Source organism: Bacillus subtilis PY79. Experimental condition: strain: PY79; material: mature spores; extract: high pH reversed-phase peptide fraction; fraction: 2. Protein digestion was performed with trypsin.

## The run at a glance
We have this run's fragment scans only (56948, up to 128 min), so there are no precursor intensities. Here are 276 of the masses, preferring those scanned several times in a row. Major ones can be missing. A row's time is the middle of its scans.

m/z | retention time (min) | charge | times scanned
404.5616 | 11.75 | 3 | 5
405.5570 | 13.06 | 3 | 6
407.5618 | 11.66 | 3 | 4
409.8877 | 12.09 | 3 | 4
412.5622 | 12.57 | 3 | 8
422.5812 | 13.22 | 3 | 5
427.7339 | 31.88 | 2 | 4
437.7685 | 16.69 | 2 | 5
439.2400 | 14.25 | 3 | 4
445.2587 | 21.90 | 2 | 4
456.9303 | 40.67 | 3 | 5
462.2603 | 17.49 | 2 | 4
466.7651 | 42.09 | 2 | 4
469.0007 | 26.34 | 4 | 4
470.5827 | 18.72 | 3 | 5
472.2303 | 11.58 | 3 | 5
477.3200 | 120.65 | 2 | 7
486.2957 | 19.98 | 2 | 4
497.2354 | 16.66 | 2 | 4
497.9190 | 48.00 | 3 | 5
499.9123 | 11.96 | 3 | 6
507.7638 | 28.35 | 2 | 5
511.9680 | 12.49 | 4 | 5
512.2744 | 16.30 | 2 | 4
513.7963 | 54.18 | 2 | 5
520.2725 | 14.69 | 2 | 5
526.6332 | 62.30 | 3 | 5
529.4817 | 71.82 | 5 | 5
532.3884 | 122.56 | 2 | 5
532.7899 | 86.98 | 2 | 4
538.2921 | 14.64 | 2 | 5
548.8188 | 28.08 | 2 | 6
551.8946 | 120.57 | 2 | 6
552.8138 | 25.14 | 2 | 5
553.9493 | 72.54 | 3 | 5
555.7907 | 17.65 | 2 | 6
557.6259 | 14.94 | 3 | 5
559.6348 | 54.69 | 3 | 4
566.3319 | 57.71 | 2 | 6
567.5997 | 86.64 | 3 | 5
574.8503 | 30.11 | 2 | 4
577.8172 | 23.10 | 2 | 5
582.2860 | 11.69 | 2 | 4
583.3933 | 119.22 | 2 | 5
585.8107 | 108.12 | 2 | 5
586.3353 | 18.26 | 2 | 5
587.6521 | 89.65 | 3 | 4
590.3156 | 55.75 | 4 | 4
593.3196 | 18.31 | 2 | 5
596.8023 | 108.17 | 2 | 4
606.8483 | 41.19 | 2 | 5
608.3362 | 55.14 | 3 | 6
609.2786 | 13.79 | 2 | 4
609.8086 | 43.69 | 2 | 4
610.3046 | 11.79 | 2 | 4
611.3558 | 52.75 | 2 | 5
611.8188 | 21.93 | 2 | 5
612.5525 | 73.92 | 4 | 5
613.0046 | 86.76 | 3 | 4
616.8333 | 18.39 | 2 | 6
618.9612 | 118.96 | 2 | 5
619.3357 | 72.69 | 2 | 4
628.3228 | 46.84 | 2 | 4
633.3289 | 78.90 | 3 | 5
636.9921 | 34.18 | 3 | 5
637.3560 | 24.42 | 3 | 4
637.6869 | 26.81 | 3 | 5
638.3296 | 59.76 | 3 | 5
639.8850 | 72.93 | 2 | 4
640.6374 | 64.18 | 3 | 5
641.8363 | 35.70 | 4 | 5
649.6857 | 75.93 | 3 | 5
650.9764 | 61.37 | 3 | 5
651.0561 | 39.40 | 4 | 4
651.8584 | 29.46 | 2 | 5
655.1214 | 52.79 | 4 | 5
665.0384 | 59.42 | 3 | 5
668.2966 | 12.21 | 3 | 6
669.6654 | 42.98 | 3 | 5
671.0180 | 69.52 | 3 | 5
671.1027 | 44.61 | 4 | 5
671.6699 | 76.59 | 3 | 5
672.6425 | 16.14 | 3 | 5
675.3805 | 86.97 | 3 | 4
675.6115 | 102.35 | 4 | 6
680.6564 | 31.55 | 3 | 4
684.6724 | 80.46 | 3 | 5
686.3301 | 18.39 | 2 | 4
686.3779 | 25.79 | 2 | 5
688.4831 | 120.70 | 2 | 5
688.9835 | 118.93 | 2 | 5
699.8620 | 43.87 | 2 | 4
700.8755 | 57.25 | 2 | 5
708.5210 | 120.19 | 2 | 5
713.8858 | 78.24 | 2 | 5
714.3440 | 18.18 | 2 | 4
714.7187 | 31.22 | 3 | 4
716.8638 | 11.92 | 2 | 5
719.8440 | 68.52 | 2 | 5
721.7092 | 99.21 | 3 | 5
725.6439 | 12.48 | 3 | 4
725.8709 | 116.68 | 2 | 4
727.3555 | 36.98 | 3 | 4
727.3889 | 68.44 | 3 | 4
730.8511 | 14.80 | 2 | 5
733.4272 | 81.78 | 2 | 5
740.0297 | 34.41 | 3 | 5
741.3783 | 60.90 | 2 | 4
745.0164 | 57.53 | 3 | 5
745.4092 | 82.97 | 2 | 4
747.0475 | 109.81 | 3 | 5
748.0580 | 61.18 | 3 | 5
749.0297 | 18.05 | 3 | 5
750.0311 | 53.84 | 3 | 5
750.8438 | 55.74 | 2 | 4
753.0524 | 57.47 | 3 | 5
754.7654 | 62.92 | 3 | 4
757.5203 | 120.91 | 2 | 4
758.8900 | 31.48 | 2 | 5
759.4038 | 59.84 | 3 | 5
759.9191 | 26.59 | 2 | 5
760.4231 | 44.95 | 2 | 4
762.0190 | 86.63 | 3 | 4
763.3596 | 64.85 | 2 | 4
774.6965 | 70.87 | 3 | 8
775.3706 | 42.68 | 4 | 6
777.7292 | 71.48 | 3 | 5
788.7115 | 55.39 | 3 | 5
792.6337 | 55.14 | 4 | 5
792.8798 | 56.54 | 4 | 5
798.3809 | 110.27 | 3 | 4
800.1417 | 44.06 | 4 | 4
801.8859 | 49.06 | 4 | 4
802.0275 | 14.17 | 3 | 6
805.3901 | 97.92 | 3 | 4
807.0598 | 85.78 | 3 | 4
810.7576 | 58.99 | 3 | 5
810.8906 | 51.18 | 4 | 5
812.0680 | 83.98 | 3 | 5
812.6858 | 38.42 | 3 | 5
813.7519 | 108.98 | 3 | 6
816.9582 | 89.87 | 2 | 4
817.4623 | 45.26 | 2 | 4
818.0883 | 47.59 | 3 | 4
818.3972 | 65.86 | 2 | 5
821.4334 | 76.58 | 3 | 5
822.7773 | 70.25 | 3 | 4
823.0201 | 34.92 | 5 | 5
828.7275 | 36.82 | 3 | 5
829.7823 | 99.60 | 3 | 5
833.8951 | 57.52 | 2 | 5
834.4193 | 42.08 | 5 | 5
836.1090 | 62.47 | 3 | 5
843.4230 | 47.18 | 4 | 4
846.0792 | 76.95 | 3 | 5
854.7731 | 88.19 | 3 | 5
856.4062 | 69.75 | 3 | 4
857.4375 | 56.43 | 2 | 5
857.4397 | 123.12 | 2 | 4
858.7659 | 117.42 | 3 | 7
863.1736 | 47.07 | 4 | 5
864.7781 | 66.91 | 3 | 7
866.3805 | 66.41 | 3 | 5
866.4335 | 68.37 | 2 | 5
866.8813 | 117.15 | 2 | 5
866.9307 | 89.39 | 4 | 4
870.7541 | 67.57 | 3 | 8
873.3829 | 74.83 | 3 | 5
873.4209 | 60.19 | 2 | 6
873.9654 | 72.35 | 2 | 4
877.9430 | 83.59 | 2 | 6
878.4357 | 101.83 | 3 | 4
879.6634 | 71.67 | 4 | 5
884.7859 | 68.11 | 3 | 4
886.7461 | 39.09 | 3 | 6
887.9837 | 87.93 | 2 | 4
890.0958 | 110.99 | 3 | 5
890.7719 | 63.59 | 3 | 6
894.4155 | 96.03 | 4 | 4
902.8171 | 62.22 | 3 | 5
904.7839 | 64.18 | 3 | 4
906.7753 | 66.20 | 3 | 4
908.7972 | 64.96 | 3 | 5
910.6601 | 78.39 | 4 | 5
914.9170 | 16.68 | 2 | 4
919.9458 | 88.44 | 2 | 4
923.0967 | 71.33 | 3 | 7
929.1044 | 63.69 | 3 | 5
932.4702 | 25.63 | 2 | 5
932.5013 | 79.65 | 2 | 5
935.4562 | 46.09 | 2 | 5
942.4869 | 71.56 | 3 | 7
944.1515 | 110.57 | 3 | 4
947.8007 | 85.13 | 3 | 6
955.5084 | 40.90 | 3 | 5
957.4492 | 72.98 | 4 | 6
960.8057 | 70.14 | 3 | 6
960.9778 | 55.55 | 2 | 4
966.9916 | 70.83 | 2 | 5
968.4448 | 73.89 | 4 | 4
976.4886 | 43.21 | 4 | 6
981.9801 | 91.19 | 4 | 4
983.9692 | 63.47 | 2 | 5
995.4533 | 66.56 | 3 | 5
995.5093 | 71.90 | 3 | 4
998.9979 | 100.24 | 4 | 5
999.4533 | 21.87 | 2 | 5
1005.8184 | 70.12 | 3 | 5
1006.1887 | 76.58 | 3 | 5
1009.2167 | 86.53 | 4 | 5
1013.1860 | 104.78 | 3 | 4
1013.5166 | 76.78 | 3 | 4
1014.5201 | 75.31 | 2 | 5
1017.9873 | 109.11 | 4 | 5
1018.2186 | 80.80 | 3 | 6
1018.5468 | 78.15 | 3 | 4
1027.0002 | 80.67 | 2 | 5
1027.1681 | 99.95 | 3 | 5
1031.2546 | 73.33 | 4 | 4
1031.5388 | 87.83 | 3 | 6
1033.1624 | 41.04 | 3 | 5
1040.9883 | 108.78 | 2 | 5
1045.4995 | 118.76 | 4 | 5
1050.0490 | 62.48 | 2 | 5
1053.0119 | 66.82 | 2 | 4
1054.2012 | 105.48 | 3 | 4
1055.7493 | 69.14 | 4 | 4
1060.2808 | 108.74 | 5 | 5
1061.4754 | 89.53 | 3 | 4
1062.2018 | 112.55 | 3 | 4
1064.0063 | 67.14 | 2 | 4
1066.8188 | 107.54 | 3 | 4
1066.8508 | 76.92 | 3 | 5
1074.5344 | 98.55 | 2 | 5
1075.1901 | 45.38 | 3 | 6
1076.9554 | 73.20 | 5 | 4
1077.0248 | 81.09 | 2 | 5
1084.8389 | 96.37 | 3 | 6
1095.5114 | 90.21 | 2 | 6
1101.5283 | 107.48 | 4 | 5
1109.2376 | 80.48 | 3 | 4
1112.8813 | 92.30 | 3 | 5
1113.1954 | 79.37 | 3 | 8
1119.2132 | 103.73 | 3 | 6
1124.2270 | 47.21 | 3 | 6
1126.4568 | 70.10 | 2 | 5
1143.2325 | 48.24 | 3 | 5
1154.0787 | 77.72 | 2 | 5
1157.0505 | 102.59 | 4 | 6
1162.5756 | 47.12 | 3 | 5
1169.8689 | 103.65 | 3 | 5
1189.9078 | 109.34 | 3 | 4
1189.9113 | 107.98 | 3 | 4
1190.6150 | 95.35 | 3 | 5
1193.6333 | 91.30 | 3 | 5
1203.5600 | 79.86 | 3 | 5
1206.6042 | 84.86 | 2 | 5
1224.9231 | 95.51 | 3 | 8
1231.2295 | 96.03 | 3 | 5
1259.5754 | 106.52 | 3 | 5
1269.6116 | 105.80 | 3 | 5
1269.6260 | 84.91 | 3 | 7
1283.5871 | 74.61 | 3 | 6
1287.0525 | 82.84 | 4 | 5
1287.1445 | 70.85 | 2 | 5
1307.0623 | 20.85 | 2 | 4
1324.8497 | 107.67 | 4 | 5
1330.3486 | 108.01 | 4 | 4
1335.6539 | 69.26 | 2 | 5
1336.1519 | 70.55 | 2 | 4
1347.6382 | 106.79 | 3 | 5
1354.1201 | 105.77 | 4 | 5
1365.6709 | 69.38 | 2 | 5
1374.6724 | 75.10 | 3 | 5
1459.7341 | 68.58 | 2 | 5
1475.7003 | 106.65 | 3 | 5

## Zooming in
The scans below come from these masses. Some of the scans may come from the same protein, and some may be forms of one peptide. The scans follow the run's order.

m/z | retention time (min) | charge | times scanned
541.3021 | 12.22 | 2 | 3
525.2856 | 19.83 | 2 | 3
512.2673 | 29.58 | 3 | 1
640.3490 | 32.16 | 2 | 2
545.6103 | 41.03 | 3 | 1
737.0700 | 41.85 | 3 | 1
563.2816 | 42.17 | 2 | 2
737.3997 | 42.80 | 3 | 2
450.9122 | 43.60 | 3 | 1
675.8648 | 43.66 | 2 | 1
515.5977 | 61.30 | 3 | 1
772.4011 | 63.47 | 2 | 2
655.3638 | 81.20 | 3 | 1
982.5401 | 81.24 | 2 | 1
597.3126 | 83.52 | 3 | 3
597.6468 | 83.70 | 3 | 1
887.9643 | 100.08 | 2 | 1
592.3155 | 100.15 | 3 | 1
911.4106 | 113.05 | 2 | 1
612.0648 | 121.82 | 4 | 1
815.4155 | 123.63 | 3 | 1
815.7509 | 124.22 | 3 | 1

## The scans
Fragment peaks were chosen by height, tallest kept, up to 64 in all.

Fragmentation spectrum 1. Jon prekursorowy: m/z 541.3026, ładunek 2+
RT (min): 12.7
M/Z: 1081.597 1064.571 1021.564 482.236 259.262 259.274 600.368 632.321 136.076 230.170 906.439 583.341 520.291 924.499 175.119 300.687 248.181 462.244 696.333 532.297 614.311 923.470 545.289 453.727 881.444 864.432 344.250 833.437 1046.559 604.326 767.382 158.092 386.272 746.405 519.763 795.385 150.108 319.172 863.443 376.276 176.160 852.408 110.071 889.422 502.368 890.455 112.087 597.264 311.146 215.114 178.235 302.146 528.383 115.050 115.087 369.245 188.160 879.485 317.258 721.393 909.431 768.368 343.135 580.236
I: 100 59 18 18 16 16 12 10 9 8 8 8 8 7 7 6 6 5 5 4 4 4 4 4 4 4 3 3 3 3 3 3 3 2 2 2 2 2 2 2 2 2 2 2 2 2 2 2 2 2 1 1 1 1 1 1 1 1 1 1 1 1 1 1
Fragment assignments:
175.119  y1+ +R
319.172  y3+ +SG
482.236  y4+ +Y
597.264  y5+ +D
696.333  y6+ +V
386.272  b1+ +[+229.1629]-R
600.368  b3+ +VD
158.092  y1-NH3+
215.114  y2-NH3+
302.146  y3-NH3+
580.236  y5-NH3+
583.341  b3-NH3+
746.405  b4-NH3+
833.437  b5-NH3+
890.455  b6-NH3+
532.297  precursor-H2O++
1081.597  precursor+
112.087  imm. R-NH3
136.076  imm. Y
230.170  intact tag
Suggested sequence: [+229.1629]-RVDYSGR
Confidence: secure

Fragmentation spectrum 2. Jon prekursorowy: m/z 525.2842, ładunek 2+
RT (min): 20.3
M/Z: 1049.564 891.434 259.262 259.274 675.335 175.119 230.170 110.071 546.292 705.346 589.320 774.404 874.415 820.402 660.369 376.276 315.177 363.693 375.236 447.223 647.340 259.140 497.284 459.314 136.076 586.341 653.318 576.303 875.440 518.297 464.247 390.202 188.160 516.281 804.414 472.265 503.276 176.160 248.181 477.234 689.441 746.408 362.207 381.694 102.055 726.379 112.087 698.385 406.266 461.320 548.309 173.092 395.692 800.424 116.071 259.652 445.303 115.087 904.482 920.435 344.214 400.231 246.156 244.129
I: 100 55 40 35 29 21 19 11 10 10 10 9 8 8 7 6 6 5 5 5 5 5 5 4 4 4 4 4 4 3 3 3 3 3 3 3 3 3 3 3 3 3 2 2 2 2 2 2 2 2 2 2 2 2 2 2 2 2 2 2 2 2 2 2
Fragment assignments:
175.119  y1+ +R
375.236  y3+ +VT
660.369  y6+ +GVE
390.202  b1+ +[+229.1629]-C[+57.0215]
447.223  b2+ +G
546.292  b3+ +V
675.335  b4+ +E
774.404  b5+ +V
259.140  y2-NH3+
244.129  y4-NH3++
362.207  a1+
518.297  a3+
647.340  a4+
746.408  a5+
516.281  precursor-H2O++
1049.564  precursor+
102.055  imm. E
112.087  imm. R-NH3
230.170  intact tag
Suggested sequence: [+229.1629]-C[+57.0215]GVEVTR
Confidence: probable

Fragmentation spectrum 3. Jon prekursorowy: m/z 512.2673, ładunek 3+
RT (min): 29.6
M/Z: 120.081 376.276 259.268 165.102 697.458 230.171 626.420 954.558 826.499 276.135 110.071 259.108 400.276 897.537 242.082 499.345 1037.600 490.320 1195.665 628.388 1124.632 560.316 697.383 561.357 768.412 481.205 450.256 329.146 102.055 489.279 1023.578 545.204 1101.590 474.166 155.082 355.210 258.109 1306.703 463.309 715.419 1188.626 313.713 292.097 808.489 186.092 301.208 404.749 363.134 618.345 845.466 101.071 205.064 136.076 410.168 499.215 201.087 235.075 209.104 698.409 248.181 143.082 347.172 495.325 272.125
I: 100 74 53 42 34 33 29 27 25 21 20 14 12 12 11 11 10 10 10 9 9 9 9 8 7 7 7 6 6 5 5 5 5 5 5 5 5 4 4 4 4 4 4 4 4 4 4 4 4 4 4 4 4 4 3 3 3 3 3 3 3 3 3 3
Fragment assignments:
376.276  y1+ +K[+229.1629]
626.420  y3+ +IH
313.713  y3++
697.458  y4+ +A
826.499  y5+ +E
897.537  y6+ +A
954.558  y7+ +G
1101.590  y8+ +M[+15.9949]
1188.626  y9+ +S
276.135  b2+ +FQ
347.172  b3+ +A
495.325  y2-H2O+
808.489  y5-H2O+
404.749  y5-H2O++
1037.600  y8-CH4SO+
1124.632  y9-CH4SO+
1195.665  y10-CH4SO+
259.108  b2-NH3+
201.087  internal AE
205.064  internal M[+15.9949]G
235.075  internal SM[+15.9949]
258.109  internal GAE
272.125  internal AEA
292.097  internal SM[+15.9949]G
329.146  internal GAEA
363.134  internal ASM[+15.9949]G
101.071  imm. Q
102.055  imm. E
110.071  imm. H
120.081  imm. F
230.171  intact tag
Suggested sequence: FQASM[+15.9949]GAEAIHK[+229.1629]
Confidence: secure

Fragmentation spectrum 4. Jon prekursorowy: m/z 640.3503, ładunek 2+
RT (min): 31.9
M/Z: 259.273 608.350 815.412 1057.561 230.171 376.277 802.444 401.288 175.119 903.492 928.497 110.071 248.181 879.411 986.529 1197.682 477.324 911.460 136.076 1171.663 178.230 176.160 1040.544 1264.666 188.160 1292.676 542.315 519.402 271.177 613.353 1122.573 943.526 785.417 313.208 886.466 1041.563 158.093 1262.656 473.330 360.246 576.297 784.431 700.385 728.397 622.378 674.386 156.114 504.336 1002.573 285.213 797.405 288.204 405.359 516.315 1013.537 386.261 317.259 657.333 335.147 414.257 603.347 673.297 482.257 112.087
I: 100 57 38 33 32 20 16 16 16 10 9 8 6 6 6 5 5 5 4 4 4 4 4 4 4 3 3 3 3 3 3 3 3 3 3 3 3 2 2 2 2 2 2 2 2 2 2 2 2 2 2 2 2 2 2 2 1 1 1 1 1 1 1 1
Fragment assignments:
175.119  y1+ +R
288.204  y2+ +I
401.288  y3+ +I
516.315  y4+ +D
603.347  y5+ +S
674.386  y6+ +A
802.444  y7+ +Q
903.492  y8+ +T
879.411  b6+
158.093  y1-NH3+
271.177  y2-NH3+
784.431  y7-H2O+
785.417  y7-NH3+
886.466  y8-NH3+
414.257  b2-CH4SO+
542.315  b3-CH4SO+
613.353  b4-CH4SO+
700.385  b5-CH4SO+
815.412  b6-CH4SO+
928.497  b7-CH4SO+
608.350  precursor-CH4SO++
112.087  imm. R-NH3
230.171  intact tag
Suggested sequence: [+229.1629]-M[+15.9949]TQASDIIR
Confidence: secure

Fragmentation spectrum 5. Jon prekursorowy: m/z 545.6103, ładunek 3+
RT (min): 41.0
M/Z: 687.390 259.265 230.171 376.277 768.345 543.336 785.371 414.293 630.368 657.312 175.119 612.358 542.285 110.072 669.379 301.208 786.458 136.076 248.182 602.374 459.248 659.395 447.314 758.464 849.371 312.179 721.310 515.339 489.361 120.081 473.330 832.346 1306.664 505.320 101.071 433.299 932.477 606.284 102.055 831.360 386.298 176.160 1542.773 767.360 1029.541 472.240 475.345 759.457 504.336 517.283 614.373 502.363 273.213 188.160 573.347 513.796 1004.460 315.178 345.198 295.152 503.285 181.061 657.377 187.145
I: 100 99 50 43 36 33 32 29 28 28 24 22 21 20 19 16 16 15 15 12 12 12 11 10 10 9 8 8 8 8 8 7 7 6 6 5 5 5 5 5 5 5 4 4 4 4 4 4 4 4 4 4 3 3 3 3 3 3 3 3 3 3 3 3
Fragment assignments:
175.119  y1+ +R
312.179  y2+ +H
459.248  y3+ +F
606.284  y4+ +M[+15.9949]
721.310  y5+ +D
849.371  y6+ +Q
301.208  b1+ +[+229.1629]-A
414.293  b2+ +L
543.336  b3+ +E
630.368  b4+ +S
687.390  b5+ +G
786.458  b6+ +V
1029.541  b8+ +QD
295.152  y2-NH3+
542.285  y4-CH4SO+
657.312  y5-CH4SO+
785.371  y6-CH4SO+
831.360  y6-H2O+
832.346  y6-NH3+
612.358  b4-H2O+
669.379  b5-H2O+
273.213  a1+
386.298  a2+
515.339  a3+
602.374  a4+
659.395  a5+
758.464  a6+
101.071  imm. Q
102.055  imm. E
110.072  imm. H
120.081  imm. F
230.171  intact tag
Suggested sequence: [+229.1629]-ALESGVQDM[+15.9949]FHR
Confidence: secure

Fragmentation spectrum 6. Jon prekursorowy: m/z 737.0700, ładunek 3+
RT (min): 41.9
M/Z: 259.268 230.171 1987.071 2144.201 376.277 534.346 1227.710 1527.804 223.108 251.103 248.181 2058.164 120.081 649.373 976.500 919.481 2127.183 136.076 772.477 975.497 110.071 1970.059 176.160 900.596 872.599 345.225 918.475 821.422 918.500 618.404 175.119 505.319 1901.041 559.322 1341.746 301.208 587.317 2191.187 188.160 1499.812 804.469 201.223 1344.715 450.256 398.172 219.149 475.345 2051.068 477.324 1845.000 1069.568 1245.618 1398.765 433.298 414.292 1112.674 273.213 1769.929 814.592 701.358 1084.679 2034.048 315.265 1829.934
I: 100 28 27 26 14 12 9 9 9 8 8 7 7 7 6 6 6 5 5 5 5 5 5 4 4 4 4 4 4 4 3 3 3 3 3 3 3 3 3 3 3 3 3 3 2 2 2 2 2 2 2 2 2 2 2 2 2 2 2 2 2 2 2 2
Fragment assignments:
376.277  y1+ +K[+229.1629]
505.319  y2+ +E
618.404  y3+ +L
804.469  y5+ +GE
301.208  b1+ +[+229.1629]-A
414.292  b2+ +L
900.596  b4+ +K[+229.1629]E
1245.618  y9-CH4SO+
1845.000  y12-CH4SO+
1112.674  b6-CH4SO+
1341.746  b8-CH4SO+
1398.765  b9-CH4SO+
1527.804  b10-CH4SO+
1769.929  b12-CH4SO+
273.213  a1+
872.599  a4+
230.171  intact tag
Suggested sequence: [+229.1629]-ALK[+229.1629]EM[+15.9949]EDNGELEK[+229.1629]
Confidence: probable

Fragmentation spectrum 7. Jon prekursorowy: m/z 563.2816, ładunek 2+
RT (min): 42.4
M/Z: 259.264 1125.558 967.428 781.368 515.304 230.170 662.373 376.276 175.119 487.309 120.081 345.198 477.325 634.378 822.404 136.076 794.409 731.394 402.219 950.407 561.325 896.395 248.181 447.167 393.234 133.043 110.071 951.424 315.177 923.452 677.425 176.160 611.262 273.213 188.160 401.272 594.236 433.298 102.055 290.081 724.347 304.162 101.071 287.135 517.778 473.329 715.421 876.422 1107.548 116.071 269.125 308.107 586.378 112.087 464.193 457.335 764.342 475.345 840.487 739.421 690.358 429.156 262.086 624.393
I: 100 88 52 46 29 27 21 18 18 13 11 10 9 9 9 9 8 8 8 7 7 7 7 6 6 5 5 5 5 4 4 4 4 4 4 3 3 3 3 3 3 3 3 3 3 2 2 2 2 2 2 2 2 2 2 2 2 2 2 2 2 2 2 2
Fragment assignments:
175.119  y1+ +R
304.162  y2+ +E
464.193  y3+ +C[+57.0215]
611.262  y4+ +F
724.347  y5+ +L
781.368  y6+ +G
345.198  b1+ +[+229.1629]-D
402.219  b2+ +G
515.304  b3+ +L
662.373  b4+ +F
822.404  b5+ +C[+57.0215]
287.135  y2-NH3+
447.167  y3-NH3+
594.236  y4-NH3+
764.342  y6-NH3+
487.309  a3+
634.378  a4+
794.409  a5+
1125.558  precursor+
102.055  imm. E
112.087  imm. R-NH3
120.081  imm. F
133.043  imm. C(cam)
230.170  intact tag
Suggested sequence: [+229.1629]-DGLFC[+57.0215]ER
Confidence: secure

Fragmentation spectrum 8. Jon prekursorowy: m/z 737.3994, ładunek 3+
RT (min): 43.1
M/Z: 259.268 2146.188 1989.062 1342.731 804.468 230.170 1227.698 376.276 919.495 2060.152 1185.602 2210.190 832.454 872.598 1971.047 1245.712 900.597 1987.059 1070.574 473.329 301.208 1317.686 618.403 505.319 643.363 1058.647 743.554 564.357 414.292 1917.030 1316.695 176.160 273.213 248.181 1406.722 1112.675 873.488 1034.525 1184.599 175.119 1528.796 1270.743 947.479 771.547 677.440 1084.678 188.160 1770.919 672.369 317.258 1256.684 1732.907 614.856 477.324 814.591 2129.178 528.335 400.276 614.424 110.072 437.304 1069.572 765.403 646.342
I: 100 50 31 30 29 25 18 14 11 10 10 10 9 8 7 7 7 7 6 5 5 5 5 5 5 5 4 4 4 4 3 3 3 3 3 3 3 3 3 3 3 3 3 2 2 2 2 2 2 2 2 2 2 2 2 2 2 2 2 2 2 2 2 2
Compared with scan 6, the neutral mass is about 0.99 Da heavier. Shared peaks include scan 6's b1+, b2+, b4+, y1+, y2+, y3+ and y5+.
Fragment assignments:
376.276  y1+ +K[+229.1629]
505.319  y2+ +E
618.403  y3+ +L
804.468  y5+ +GE
919.495  y6+ +N[+0.9840]
1034.525  y7+ +D
301.208  b1+ +[+229.1629]-A
414.292  b2+ +L
771.547  b3+ +K[+229.1629]
900.597  b4+ +E
1406.722  b8+
1732.907  y11-CH4SO+
1112.675  b6-CH4SO+
1227.698  b7-CH4SO+
1342.731  b8-CH4SO+
1528.796  b10-CH4SO+
1770.919  b12-CH4SO+
273.213  a1+
743.554  a3+
872.598  a4+
2210.190  precursor+
230.170  intact tag
Suggested sequence: [+229.1629]-ALK[+229.1629]EM[+15.9949]EDN[+0.9840]GELEK[+229.1629]
Confidence: secure

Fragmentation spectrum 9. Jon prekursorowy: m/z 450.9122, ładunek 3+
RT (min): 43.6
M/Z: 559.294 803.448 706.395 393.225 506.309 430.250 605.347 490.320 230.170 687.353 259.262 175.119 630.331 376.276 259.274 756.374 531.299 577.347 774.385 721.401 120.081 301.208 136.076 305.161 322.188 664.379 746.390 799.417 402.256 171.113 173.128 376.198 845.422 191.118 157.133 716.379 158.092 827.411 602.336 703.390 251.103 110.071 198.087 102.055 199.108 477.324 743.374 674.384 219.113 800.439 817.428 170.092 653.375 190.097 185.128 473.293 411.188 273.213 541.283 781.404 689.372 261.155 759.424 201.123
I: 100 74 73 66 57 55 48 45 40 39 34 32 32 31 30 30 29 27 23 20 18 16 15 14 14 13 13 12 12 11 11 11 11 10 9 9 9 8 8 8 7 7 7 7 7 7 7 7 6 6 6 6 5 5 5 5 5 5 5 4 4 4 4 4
Fragment assignments:
175.119  y1+ +R
322.188  y2+ +F
393.225  y3+ +A
506.309  y4+ +I
577.347  y5+ +A
664.379  y6+ +S
721.401  y7+ +G
301.208  b1+ +[+229.1629]-A
430.250  b2+ +E
559.294  b3+ +E
630.331  b4+ +A
687.353  b5+ +G
774.385  b6+ +S
845.422  b7+ +A
158.092  y1-NH3+
305.161  y2-NH3+
376.198  y3-NH3+
703.390  y7-H2O+
541.283  b3-H2O+
756.374  b6-H2O+
827.411  b7-H2O+
273.213  a1+
402.256  a2+
531.299  a3+
602.336  a4+
746.390  a6+
817.428  a7+
157.133  internal AI-CO
185.128  internal AI
191.118  internal AF-CO
219.113  internal AF
102.055  imm. E
120.081  imm. F
230.170  intact tag
Suggested sequence: [+229.1629]-AEEAGSAIAFR
Confidence: secure

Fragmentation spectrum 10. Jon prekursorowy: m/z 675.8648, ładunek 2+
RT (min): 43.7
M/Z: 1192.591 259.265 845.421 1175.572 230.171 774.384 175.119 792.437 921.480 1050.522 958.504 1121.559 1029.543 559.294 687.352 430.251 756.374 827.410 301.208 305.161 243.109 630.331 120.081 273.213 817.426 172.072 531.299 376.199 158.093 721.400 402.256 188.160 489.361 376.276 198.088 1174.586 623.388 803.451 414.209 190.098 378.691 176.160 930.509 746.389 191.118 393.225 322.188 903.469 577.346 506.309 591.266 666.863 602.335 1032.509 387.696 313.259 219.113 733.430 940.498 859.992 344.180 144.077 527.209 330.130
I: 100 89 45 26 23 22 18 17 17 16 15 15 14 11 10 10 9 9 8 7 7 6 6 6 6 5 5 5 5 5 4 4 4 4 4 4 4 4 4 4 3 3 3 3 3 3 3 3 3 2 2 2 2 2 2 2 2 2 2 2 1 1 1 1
Same neutral mass as scan 9, in a different charge state and at about the same time. Shared peaks include scan 9's b6+, b7+, y1+, y2+, y3+, y4+, y5+ and y7+.
Fragment assignments:
175.119  y1+ +R
322.188  y2+ +F
393.225  y3+ +A
506.309  y4+ +I
577.346  y5+ +A
721.400  y7+ +GS
792.437  y8+ +A
921.480  y9+ +E
1050.522  y10+ +E
301.208  b1+ +[+229.1629]-A
430.251  b2+ +E
559.294  b3+ +E
630.331  b4+ +A
687.352  b5+ +G
774.384  b6+ +S
845.421  b7+ +A
958.504  b8+ +I
1029.543  b9+ +A
158.093  y1-NH3+
305.161  y2-NH3+
376.199  y3-NH3+
903.469  y9-H2O+
1032.509  y10-H2O+
756.374  b6-H2O+
827.410  b7-H2O+
940.498  b8-H2O+
273.213  a1+
402.256  a2+
531.299  a3+
602.335  a4+
746.389  a6+
817.426  a7+
930.509  a8+
666.863  precursor-H2O++
191.118  internal AF-CO
219.113  internal AF
330.130  internal EEA
120.081  imm. F
230.171  intact tag
Suggested sequence: [+229.1629]-AEEAGSAIAFR
Confidence: secure

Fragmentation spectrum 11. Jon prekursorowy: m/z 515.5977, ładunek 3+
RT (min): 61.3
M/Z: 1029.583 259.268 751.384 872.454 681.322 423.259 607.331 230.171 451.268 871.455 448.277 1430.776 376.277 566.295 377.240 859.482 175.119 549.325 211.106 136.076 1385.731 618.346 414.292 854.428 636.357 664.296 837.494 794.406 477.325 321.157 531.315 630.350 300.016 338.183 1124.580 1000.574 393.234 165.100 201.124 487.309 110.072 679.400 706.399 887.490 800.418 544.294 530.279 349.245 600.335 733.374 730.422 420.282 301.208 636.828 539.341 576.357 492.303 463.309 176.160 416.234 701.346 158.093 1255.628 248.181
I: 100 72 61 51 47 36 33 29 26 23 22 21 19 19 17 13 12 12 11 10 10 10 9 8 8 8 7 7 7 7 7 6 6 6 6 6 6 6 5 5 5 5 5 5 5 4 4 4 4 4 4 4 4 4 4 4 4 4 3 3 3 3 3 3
Fragment assignments:
175.119  y1+ +R
338.183  y2+ +Y
451.268  y3+ +L
566.295  y4+ +D
681.322  y5+ +N[+0.9840]
794.406  y6+ +L
377.240  b1+ +[+229.1629]-F
448.277  b2+ +A
549.325  b3+ +T
636.357  b4+ +S
751.384  b5+ +D
158.093  y1-NH3+
321.157  y2-NH3+
664.296  y5-NH3+
531.315  b3-H2O+
618.346  b4-H2O+
733.374  b5-H2O+
349.245  a1+
420.282  a2+
136.076  imm. Y
230.171  intact tag
Suggested sequence: [+229.1629]-FATSDLN[+0.9840]DLYR
Confidence: secure

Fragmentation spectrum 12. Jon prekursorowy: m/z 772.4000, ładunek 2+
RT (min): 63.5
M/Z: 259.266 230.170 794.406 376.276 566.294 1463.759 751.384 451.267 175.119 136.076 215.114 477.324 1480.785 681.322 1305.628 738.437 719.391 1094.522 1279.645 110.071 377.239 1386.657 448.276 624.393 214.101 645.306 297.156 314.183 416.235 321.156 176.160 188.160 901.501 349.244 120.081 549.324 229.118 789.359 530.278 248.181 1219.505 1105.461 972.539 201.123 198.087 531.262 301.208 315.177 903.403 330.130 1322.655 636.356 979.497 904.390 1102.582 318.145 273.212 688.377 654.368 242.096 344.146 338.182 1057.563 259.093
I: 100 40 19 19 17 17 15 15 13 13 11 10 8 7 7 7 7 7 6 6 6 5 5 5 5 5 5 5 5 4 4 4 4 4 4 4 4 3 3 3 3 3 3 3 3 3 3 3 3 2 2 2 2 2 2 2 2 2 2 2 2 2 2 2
Against scan 11, the neutral mass is about 0.99 Da lighter. Shared peaks include that scan's b2+, b3+, b4+, b5+, y1+, y2+, y3+ and y4+.
Fragment assignments:
175.119  y1+ +R
338.182  y2+ +Y
451.267  y3+ +L
566.294  y4+ +D
377.239  b1+ +[+229.1629]-F
448.276  b2+ +A
549.324  b3+ +T
636.356  b4+ +S
751.384  b5+ +D
321.156  y2-NH3+
349.244  a1+
120.081  imm. F
136.076  imm. Y
230.170  intact tag
Suggested sequence: [+229.1629]-FATSDLNDLYR
Confidence: secure

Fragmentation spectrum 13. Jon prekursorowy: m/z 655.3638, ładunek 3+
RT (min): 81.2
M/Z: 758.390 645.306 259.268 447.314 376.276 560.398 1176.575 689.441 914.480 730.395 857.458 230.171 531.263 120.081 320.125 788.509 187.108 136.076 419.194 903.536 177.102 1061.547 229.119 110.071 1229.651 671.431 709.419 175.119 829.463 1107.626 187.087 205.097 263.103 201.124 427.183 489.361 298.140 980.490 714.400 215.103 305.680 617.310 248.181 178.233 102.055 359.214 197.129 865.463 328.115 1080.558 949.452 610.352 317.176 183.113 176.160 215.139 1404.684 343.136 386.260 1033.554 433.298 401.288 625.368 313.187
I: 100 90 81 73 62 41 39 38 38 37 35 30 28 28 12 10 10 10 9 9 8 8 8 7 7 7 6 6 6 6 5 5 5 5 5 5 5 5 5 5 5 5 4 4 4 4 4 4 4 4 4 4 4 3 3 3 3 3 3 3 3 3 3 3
Fragment assignments:
376.276  y1+ +K[+229.1629]
447.314  y2+ +A
560.398  y3+ +L
689.441  y4+ +E
788.509  y5+ +V
903.536  y6+ +D
1107.626  y8+ +GF
359.214  b1+ +[+229.1629]-E
531.263  b3+ +GD
645.306  b4+ +N
758.390  b5+ +I
857.458  b6+ +V
914.480  b7+ +G
1061.547  b8+ +F
1176.575  b9+ +D
1404.684  b11+ +VE
671.431  y4-H2O+
617.310  a4+
730.395  a5+
829.463  a6+
1033.554  a8+
177.102  internal GF-CO
187.108  internal DV-CO
201.124  internal VE-CO
205.097  internal GF
215.103  internal DV
229.119  internal VE
263.103  internal FD
320.125  internal GFD
419.194  internal VGFD
102.055  imm. E
120.081  imm. F
230.171  intact tag
Suggested sequence: [+229.1629]-EGDNIVGFDVELAK[+229.1629]
Confidence: secure

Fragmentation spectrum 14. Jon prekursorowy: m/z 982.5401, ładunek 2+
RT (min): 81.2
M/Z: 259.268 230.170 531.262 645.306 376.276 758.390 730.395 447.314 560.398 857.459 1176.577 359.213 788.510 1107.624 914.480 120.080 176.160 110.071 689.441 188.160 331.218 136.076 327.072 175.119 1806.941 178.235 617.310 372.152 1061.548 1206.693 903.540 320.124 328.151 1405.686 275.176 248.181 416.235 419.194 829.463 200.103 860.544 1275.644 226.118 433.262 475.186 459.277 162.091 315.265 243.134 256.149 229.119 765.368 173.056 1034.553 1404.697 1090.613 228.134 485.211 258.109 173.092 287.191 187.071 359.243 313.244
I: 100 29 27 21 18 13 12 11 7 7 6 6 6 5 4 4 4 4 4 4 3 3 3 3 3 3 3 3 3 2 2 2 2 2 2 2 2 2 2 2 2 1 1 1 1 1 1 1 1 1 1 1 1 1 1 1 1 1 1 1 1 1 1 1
Same neutral mass as scan 13, at another charge and at about the same time. The peaks in common include that scan's b11+, y1+, y2+, y3+, y4+, y5+, y6+ and y8+.
Fragment assignments:
376.276  y1+ +K[+229.1629]
447.314  y2+ +A
560.398  y3+ +L
689.441  y4+ +E
788.510  y5+ +V
903.540  y6+ +D
1107.624  y8+ +GF
1206.693  y9+ +V
359.213  b1+ +[+229.1629]-E
416.235  b2+ +G
531.262  b3+ +D
645.306  b4+ +N
758.390  b5+ +I
857.459  b6+ +V
914.480  b7+ +G
1061.548  b8+ +F
1176.577  b9+ +D
1275.644  b10+ +V
1404.697  b11+ +E
331.218  a1+
617.310  a4+
730.395  a5+
829.463  a6+
173.056  internal GD
228.134  internal NI
229.119  internal VE
243.134  internal EL
320.124  internal GFD
419.194  internal VGFD
120.080  imm. F
230.170  intact tag
Suggested sequence: [+229.1629]-EGDNIVGFDVELAK[+229.1629]
Confidence: secure

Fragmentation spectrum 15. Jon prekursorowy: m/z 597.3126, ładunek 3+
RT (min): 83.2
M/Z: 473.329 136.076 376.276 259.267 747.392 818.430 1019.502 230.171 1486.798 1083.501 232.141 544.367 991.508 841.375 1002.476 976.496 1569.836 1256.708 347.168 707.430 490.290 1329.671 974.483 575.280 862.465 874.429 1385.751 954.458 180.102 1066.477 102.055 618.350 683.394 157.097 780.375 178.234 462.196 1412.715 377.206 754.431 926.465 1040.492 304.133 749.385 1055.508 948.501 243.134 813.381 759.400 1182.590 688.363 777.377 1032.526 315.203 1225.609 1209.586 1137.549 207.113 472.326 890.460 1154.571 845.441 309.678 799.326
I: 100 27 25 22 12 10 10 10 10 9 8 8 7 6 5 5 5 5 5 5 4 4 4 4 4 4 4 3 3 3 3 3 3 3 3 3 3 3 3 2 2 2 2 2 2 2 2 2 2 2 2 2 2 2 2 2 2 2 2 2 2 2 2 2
Fragment assignments:
232.141  y2+ +GR
377.206  b1+ +[+229.1629]-M[+15.9949]
490.290  b2+ +L
618.350  b3+ +Q
747.392  b4+ +E
818.430  b5+ +A
1032.526  b7+ +VD
683.394  b4-CH4SO+
754.431  b5-CH4SO+
102.055  imm. E
230.171  intact tag
Suggested sequence: [+229.1629]-M[+15.9949]LQEAVDALIDNGR
Confidence: probable

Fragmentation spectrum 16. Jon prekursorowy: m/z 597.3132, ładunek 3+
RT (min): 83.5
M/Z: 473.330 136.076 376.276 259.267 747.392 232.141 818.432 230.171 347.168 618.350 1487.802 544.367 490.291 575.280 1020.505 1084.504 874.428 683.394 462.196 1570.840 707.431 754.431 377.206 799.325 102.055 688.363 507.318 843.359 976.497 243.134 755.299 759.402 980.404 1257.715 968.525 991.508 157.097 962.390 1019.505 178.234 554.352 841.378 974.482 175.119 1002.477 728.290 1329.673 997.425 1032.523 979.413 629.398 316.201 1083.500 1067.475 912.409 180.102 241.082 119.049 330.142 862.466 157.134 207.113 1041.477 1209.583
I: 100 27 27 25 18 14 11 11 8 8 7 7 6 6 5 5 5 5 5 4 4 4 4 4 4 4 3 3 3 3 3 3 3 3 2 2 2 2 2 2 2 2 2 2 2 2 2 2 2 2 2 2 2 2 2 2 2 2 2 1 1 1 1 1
Same precursor as scan 15 and at about the same time. Recurring here: scan 15's b1+, b2+, b3+, b4+, b5+, b7+ and y2+.
Fragment assignments:
175.119  y1+ +R
232.141  y2+ +G
377.206  b1+ +[+229.1629]-M[+15.9949]
490.291  b2+ +L
618.350  b3+ +Q
747.392  b4+ +E
818.432  b5+ +A
1032.523  b7+ +VD
554.352  b3-CH4SO+
683.394  b4-CH4SO+
754.431  b5-CH4SO+
968.525  b7-CH4SO+
102.055  imm. E
230.171  intact tag
Suggested sequence: [+229.1629]-M[+15.9949]LQEAVDALIDNGR
Confidence: favoured
Next best: [+229.1629]-M[+15.9949]LQEAVDALINDGR (outside chance)
The peaks leave doubt about the order of one residue pair.

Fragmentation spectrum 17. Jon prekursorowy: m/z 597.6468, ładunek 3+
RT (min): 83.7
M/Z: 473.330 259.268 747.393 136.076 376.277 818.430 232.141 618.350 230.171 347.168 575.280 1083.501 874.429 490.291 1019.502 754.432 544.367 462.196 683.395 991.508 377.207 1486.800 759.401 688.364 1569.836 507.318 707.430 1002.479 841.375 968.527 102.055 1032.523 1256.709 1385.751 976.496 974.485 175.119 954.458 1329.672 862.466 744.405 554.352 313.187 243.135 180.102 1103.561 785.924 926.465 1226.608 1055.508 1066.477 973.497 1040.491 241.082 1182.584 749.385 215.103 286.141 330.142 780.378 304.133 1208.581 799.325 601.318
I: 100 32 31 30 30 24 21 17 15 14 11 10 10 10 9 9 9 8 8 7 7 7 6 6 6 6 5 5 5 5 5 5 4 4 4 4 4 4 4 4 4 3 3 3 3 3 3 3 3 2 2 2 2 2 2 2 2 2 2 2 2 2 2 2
Compared with scan 15, the neutral mass is about 1.00 Da heavier. Shared peaks include that scan's b1+, b2+, b3+, b4+, b5+, b7+ and y2+.
Fragment assignments:
175.119  y1+ +R
232.141  y2+ +G
347.168  y3+ +N[+0.9840]
462.196  y4+ +D
575.280  y5+ +I
688.364  y6+ +L
759.401  y7+ +A
874.429  y8+ +D
973.497  y9+ +V
377.207  b1+ +[+229.1629]-M[+15.9949]
490.291  b2+ +L
618.350  b3+ +Q
747.393  b4+ +E
818.430  b5+ +A
1032.523  b7+ +VD
1103.561  b8+ +A
330.142  y3-NH3+
554.352  b3-CH4SO+
601.318  b3-NH3+
683.395  b4-CH4SO+
754.432  b5-CH4SO+
968.527  b7-CH4SO+
286.141  internal AVD
102.055  imm. E
230.171  intact tag
Suggested sequence: [+229.1629]-M[+15.9949]LQEAVDALIDN[+0.9840]GR
Confidence: secure

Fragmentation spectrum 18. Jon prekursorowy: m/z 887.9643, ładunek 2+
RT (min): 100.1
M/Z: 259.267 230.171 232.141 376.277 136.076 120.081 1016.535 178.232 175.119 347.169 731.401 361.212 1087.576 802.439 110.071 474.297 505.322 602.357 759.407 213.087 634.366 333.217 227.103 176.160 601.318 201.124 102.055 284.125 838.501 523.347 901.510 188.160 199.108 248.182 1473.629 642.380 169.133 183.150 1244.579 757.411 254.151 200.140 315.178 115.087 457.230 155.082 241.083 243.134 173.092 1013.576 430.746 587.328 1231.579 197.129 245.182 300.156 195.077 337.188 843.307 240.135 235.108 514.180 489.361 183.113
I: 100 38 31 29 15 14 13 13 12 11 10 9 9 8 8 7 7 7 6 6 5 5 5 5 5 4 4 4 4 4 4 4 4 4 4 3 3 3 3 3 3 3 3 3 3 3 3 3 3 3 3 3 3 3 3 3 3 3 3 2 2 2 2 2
Against scan 17, this peptide measures about 16.00 Da lighter. Shared peaks include that scan's y1+, y2+, y3+ and y7+. Moved by the same mass: scan 17's b1+ to 361.212, b2+ to 474.297, b3+ to 602.357, b4+ to 731.401, b5+ to 802.439.
Fragment assignments:
175.119  y1+ +R
232.141  y2+ +G
347.169  y3+ +N[+0.9840]
759.407  y7+
361.212  b1+ +[+229.1629]-M
474.297  b2+ +L
602.357  b3+ +Q
731.401  b4+ +E
802.439  b5+ +A
901.510  b6+ +V
1016.535  b7+ +D
1087.576  b8+ +A
333.217  a1+
300.156  internal EAV
457.230  internal LIDN[+0.9840]
102.055  imm. E
230.171  intact tag
Suggested sequence: [+229.1629]-MLQEAVDALIDN[+0.9840]GR
Confidence: secure

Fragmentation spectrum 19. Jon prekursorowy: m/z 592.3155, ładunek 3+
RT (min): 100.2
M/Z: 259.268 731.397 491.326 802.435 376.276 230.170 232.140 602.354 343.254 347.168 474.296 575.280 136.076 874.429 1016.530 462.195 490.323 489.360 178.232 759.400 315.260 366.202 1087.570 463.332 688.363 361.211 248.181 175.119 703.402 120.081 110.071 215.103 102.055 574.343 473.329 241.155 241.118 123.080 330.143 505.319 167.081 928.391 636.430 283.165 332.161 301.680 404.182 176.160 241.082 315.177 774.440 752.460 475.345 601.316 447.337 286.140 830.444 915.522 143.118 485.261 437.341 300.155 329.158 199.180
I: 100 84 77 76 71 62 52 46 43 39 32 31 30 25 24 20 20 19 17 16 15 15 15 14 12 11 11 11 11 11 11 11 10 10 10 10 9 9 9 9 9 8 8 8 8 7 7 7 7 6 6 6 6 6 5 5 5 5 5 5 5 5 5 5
Same neutral mass as scan 18, in a different charge state and at about the same time. Recurring here: scan 18's b4+, b5+, b7+, b8+, y1+, y2+, y3+ and y7+.
Fragment assignments:
175.119  y1+ +R
232.140  y2+ +G
347.168  y3+ +N[+0.9840]
462.195  y4+ +D
575.280  y5+ +I
688.363  y6+ +L
759.400  y7+ +A
874.429  y8+ +D
361.211  b1+ +[+229.1629]-M
474.296  b2+ +L
602.354  b3+ +Q
731.397  b4+ +E
802.435  b5+ +A
1016.530  b7+ +VD
1087.570  b8+ +A
329.158  y3-H2O+
330.143  y3-NH3+
703.402  a4+
774.440  a5+
215.103  internal VD
286.140  internal AVD
300.155  internal EAV
102.055  imm. E
230.170  intact tag
Suggested sequence: [+229.1629]-MLQEAVDALIDN[+0.9840]GR
Confidence: secure

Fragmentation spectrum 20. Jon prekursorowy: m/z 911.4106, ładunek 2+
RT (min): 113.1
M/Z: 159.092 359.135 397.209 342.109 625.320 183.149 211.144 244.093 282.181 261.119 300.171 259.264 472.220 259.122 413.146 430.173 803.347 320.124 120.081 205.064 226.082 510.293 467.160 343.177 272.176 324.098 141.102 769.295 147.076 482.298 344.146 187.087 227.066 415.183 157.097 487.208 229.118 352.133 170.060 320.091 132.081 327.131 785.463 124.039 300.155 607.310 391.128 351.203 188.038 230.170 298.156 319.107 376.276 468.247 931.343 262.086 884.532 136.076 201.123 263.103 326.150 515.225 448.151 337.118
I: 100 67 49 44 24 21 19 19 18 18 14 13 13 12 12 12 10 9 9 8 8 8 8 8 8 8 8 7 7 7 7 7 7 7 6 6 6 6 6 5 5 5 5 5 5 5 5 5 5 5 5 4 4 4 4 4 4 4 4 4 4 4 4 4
Fragment assignments: nothing assigned
Suggested sequence: no peptide assigned

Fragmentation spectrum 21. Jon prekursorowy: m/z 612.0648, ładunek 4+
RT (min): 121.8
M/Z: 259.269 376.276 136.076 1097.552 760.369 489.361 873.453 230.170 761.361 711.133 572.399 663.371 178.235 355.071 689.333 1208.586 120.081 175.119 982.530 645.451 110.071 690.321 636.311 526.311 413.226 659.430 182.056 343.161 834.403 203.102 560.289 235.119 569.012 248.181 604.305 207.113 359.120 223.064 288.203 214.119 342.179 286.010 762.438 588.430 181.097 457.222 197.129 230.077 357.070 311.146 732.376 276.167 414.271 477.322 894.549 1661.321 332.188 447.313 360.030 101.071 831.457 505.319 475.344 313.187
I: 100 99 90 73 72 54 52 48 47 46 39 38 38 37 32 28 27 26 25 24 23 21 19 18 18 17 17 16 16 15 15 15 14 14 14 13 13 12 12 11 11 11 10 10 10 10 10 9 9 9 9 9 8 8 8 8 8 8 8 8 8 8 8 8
Fragment assignments:
175.119  y1+ +R
276.167  y2+ +T
413.226  y3+ +H
526.311  y4+ +L
663.371  y5+ +H
332.188  y5++
762.438  y6+ +V
982.530  y8+ +GY
1097.552  y9+ +N[+0.9840]
560.289  b3+ +[+229.1629]-NTD
689.333  b4+ +E
760.369  b5+ +A
873.453  b6+ +L
1208.586  y10-NH3+
604.305  y10-H2O++
732.376  a5+
457.222  internal GYVH
101.071  imm. Q
110.071  imm. H
136.076  imm. Y
230.170  intact tag
Suggested sequence: [+229.1629]-NTDEALLAYQN[+0.9840]GYVHLHTR
Confidence: probable

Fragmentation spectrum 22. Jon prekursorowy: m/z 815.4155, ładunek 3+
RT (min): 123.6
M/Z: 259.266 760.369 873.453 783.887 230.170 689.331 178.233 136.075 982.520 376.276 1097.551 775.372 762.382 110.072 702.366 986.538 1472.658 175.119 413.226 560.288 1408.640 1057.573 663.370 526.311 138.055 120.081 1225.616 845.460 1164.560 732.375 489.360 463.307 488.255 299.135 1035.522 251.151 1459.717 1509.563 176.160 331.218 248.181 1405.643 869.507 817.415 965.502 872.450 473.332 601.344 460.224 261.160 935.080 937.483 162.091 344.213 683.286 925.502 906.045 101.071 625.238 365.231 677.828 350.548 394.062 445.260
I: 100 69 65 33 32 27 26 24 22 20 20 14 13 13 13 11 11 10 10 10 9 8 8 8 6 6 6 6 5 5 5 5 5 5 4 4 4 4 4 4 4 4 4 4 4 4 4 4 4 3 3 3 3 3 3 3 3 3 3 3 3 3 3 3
Relative to scan 21, the neutral mass is about 1.01 Da lighter. Shared peaks include that scan's b4+, b5+, b6+, y1+, y3+, y4+, y5+ and y8+.
Fragment assignments:
175.119  y1+ +R
413.226  y3+ +HT
526.311  y4+ +L
663.370  y5+ +H
925.502  y7+ +YV
982.520  y8+ +G
344.213  b1+ +[+229.1629]-N
445.260  b2+ +T
560.288  b3+ +D
689.331  b4+ +E
760.369  b5+ +A
873.453  b6+ +L
986.538  b7+ +L
1057.573  b8+ +A
965.502  y8-NH3+
732.375  a5+
845.460  a6+
251.151  internal HL
101.071  imm. Q
110.072  imm. H
136.075  imm. Y
230.170  intact tag
Suggested sequence: [+229.1629]-NTDEALLAYQNGYVHLHTR
Confidence: probable

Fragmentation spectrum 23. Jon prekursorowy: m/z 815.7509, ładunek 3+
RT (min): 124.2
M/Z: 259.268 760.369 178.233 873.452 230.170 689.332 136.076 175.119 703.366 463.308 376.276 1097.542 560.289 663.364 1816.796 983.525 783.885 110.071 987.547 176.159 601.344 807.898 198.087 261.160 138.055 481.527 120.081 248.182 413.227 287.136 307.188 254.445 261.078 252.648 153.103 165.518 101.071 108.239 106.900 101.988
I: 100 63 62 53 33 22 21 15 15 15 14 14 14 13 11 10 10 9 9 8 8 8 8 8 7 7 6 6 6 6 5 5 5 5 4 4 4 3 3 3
Same neutral mass as scan 21, at another charge, but 2 min later. The peaks in common include scan 21's b3+, b4+, b5+, b6+, y1+, y3+, y5+ and y9+.
Fragment assignments:
175.119  y1+ +R
413.227  y3+ +HT
663.364  y5+ +HL
1097.542  y9+
560.289  b3+ +[+229.1629]-NTD
689.332  b4+ +E
760.369  b5+ +A
873.452  b6+ +L
101.071  imm. Q
110.071  imm. H
136.076  imm. Y
230.170  intact tag
Suggested sequence: [+229.1629]-NTDEALLAYQN[+0.9840]GYVHLHTR
Confidence: probable

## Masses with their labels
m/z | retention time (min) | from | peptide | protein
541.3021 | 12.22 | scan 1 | [+229.1629]-RVDYSGR | rpoC
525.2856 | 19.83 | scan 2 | [+229.1629]-C[+57.0215]GVEVTR | rpoC
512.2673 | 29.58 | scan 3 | FQASM[+15.9949]GAEAIHK[+229.1629] | rpoC
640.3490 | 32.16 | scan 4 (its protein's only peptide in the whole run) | [+229.1629]-M[+15.9949]TQASDIIR | lutC (rests on one peptide)
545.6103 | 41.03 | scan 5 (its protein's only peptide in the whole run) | [+229.1629]-ALESGVQDM[+15.9949]FHR | comER (rests on one peptide)
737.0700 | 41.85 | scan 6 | [+229.1629]-ALK[+229.1629]EM[+15.9949]EDNGELEK[+229.1629] | artP
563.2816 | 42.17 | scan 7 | [+229.1629]-DGLFC[+57.0215]ER | rpoC
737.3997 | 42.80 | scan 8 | [+229.1629]-ALK[+229.1629]EM[+15.9949]EDN[+0.9840]GELEK[+229.1629] | artP
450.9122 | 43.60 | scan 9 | [+229.1629]-AEEAGSAIAFR | artP
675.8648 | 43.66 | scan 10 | [+229.1629]-AEEAGSAIAFR | artP
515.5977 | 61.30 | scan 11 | [+229.1629]-FATSDLN[+0.9840]DLYR | rpoC
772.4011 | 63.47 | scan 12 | [+229.1629]-FATSDLNDLYR | rpoC
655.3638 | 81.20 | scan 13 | [+229.1629]-EGDNIVGFDVELAK[+229.1629] | artP
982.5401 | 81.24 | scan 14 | [+229.1629]-EGDNIVGFDVELAK[+229.1629] | artP
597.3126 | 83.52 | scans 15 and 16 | [+229.1629]-M[+15.9949]LQEAVDALIDNGR | rpoC
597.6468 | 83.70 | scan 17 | [+229.1629]-M[+15.9949]LQEAVDALIDN[+0.9840]GR | rpoC
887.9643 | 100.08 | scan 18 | [+229.1629]-MLQEAVDALIDN[+0.9840]GR | rpoC
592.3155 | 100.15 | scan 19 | [+229.1629]-MLQEAVDALIDN[+0.9840]GR | rpoC
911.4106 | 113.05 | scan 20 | no label | -
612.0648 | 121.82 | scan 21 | [+229.1629]-NTDEALLAYQN[+0.9840]GYVHLHTR | rpoC
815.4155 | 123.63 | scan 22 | [+229.1629]-NTDEALLAYQNGYVHLHTR | rpoC
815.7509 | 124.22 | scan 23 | [+229.1629]-NTDEALLAYQN[+0.9840]GYVHLHTR | rpoC

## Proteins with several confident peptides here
- Scans 1, 2, 3, 7, 11, 12, 15, 17, 18, 19, 21, 22 and 23: 7 peptides of DNA-directed RNA polymerase subunit beta' (rpoC, P37871). These scans cover residues 44-50, 78-84, 166-177, 249-259, 287-300, 335-341 and 518-536 of its 1199 residues. Scan 16 may belong here too.
- Scans 6, 8, 9, 10, 13 and 14: 3 peptides of Arginine-binding extracellular protein ArtP (artP, P54535). These scans cover residues 49-62, 211-221 and 233-245 of its 255 residues.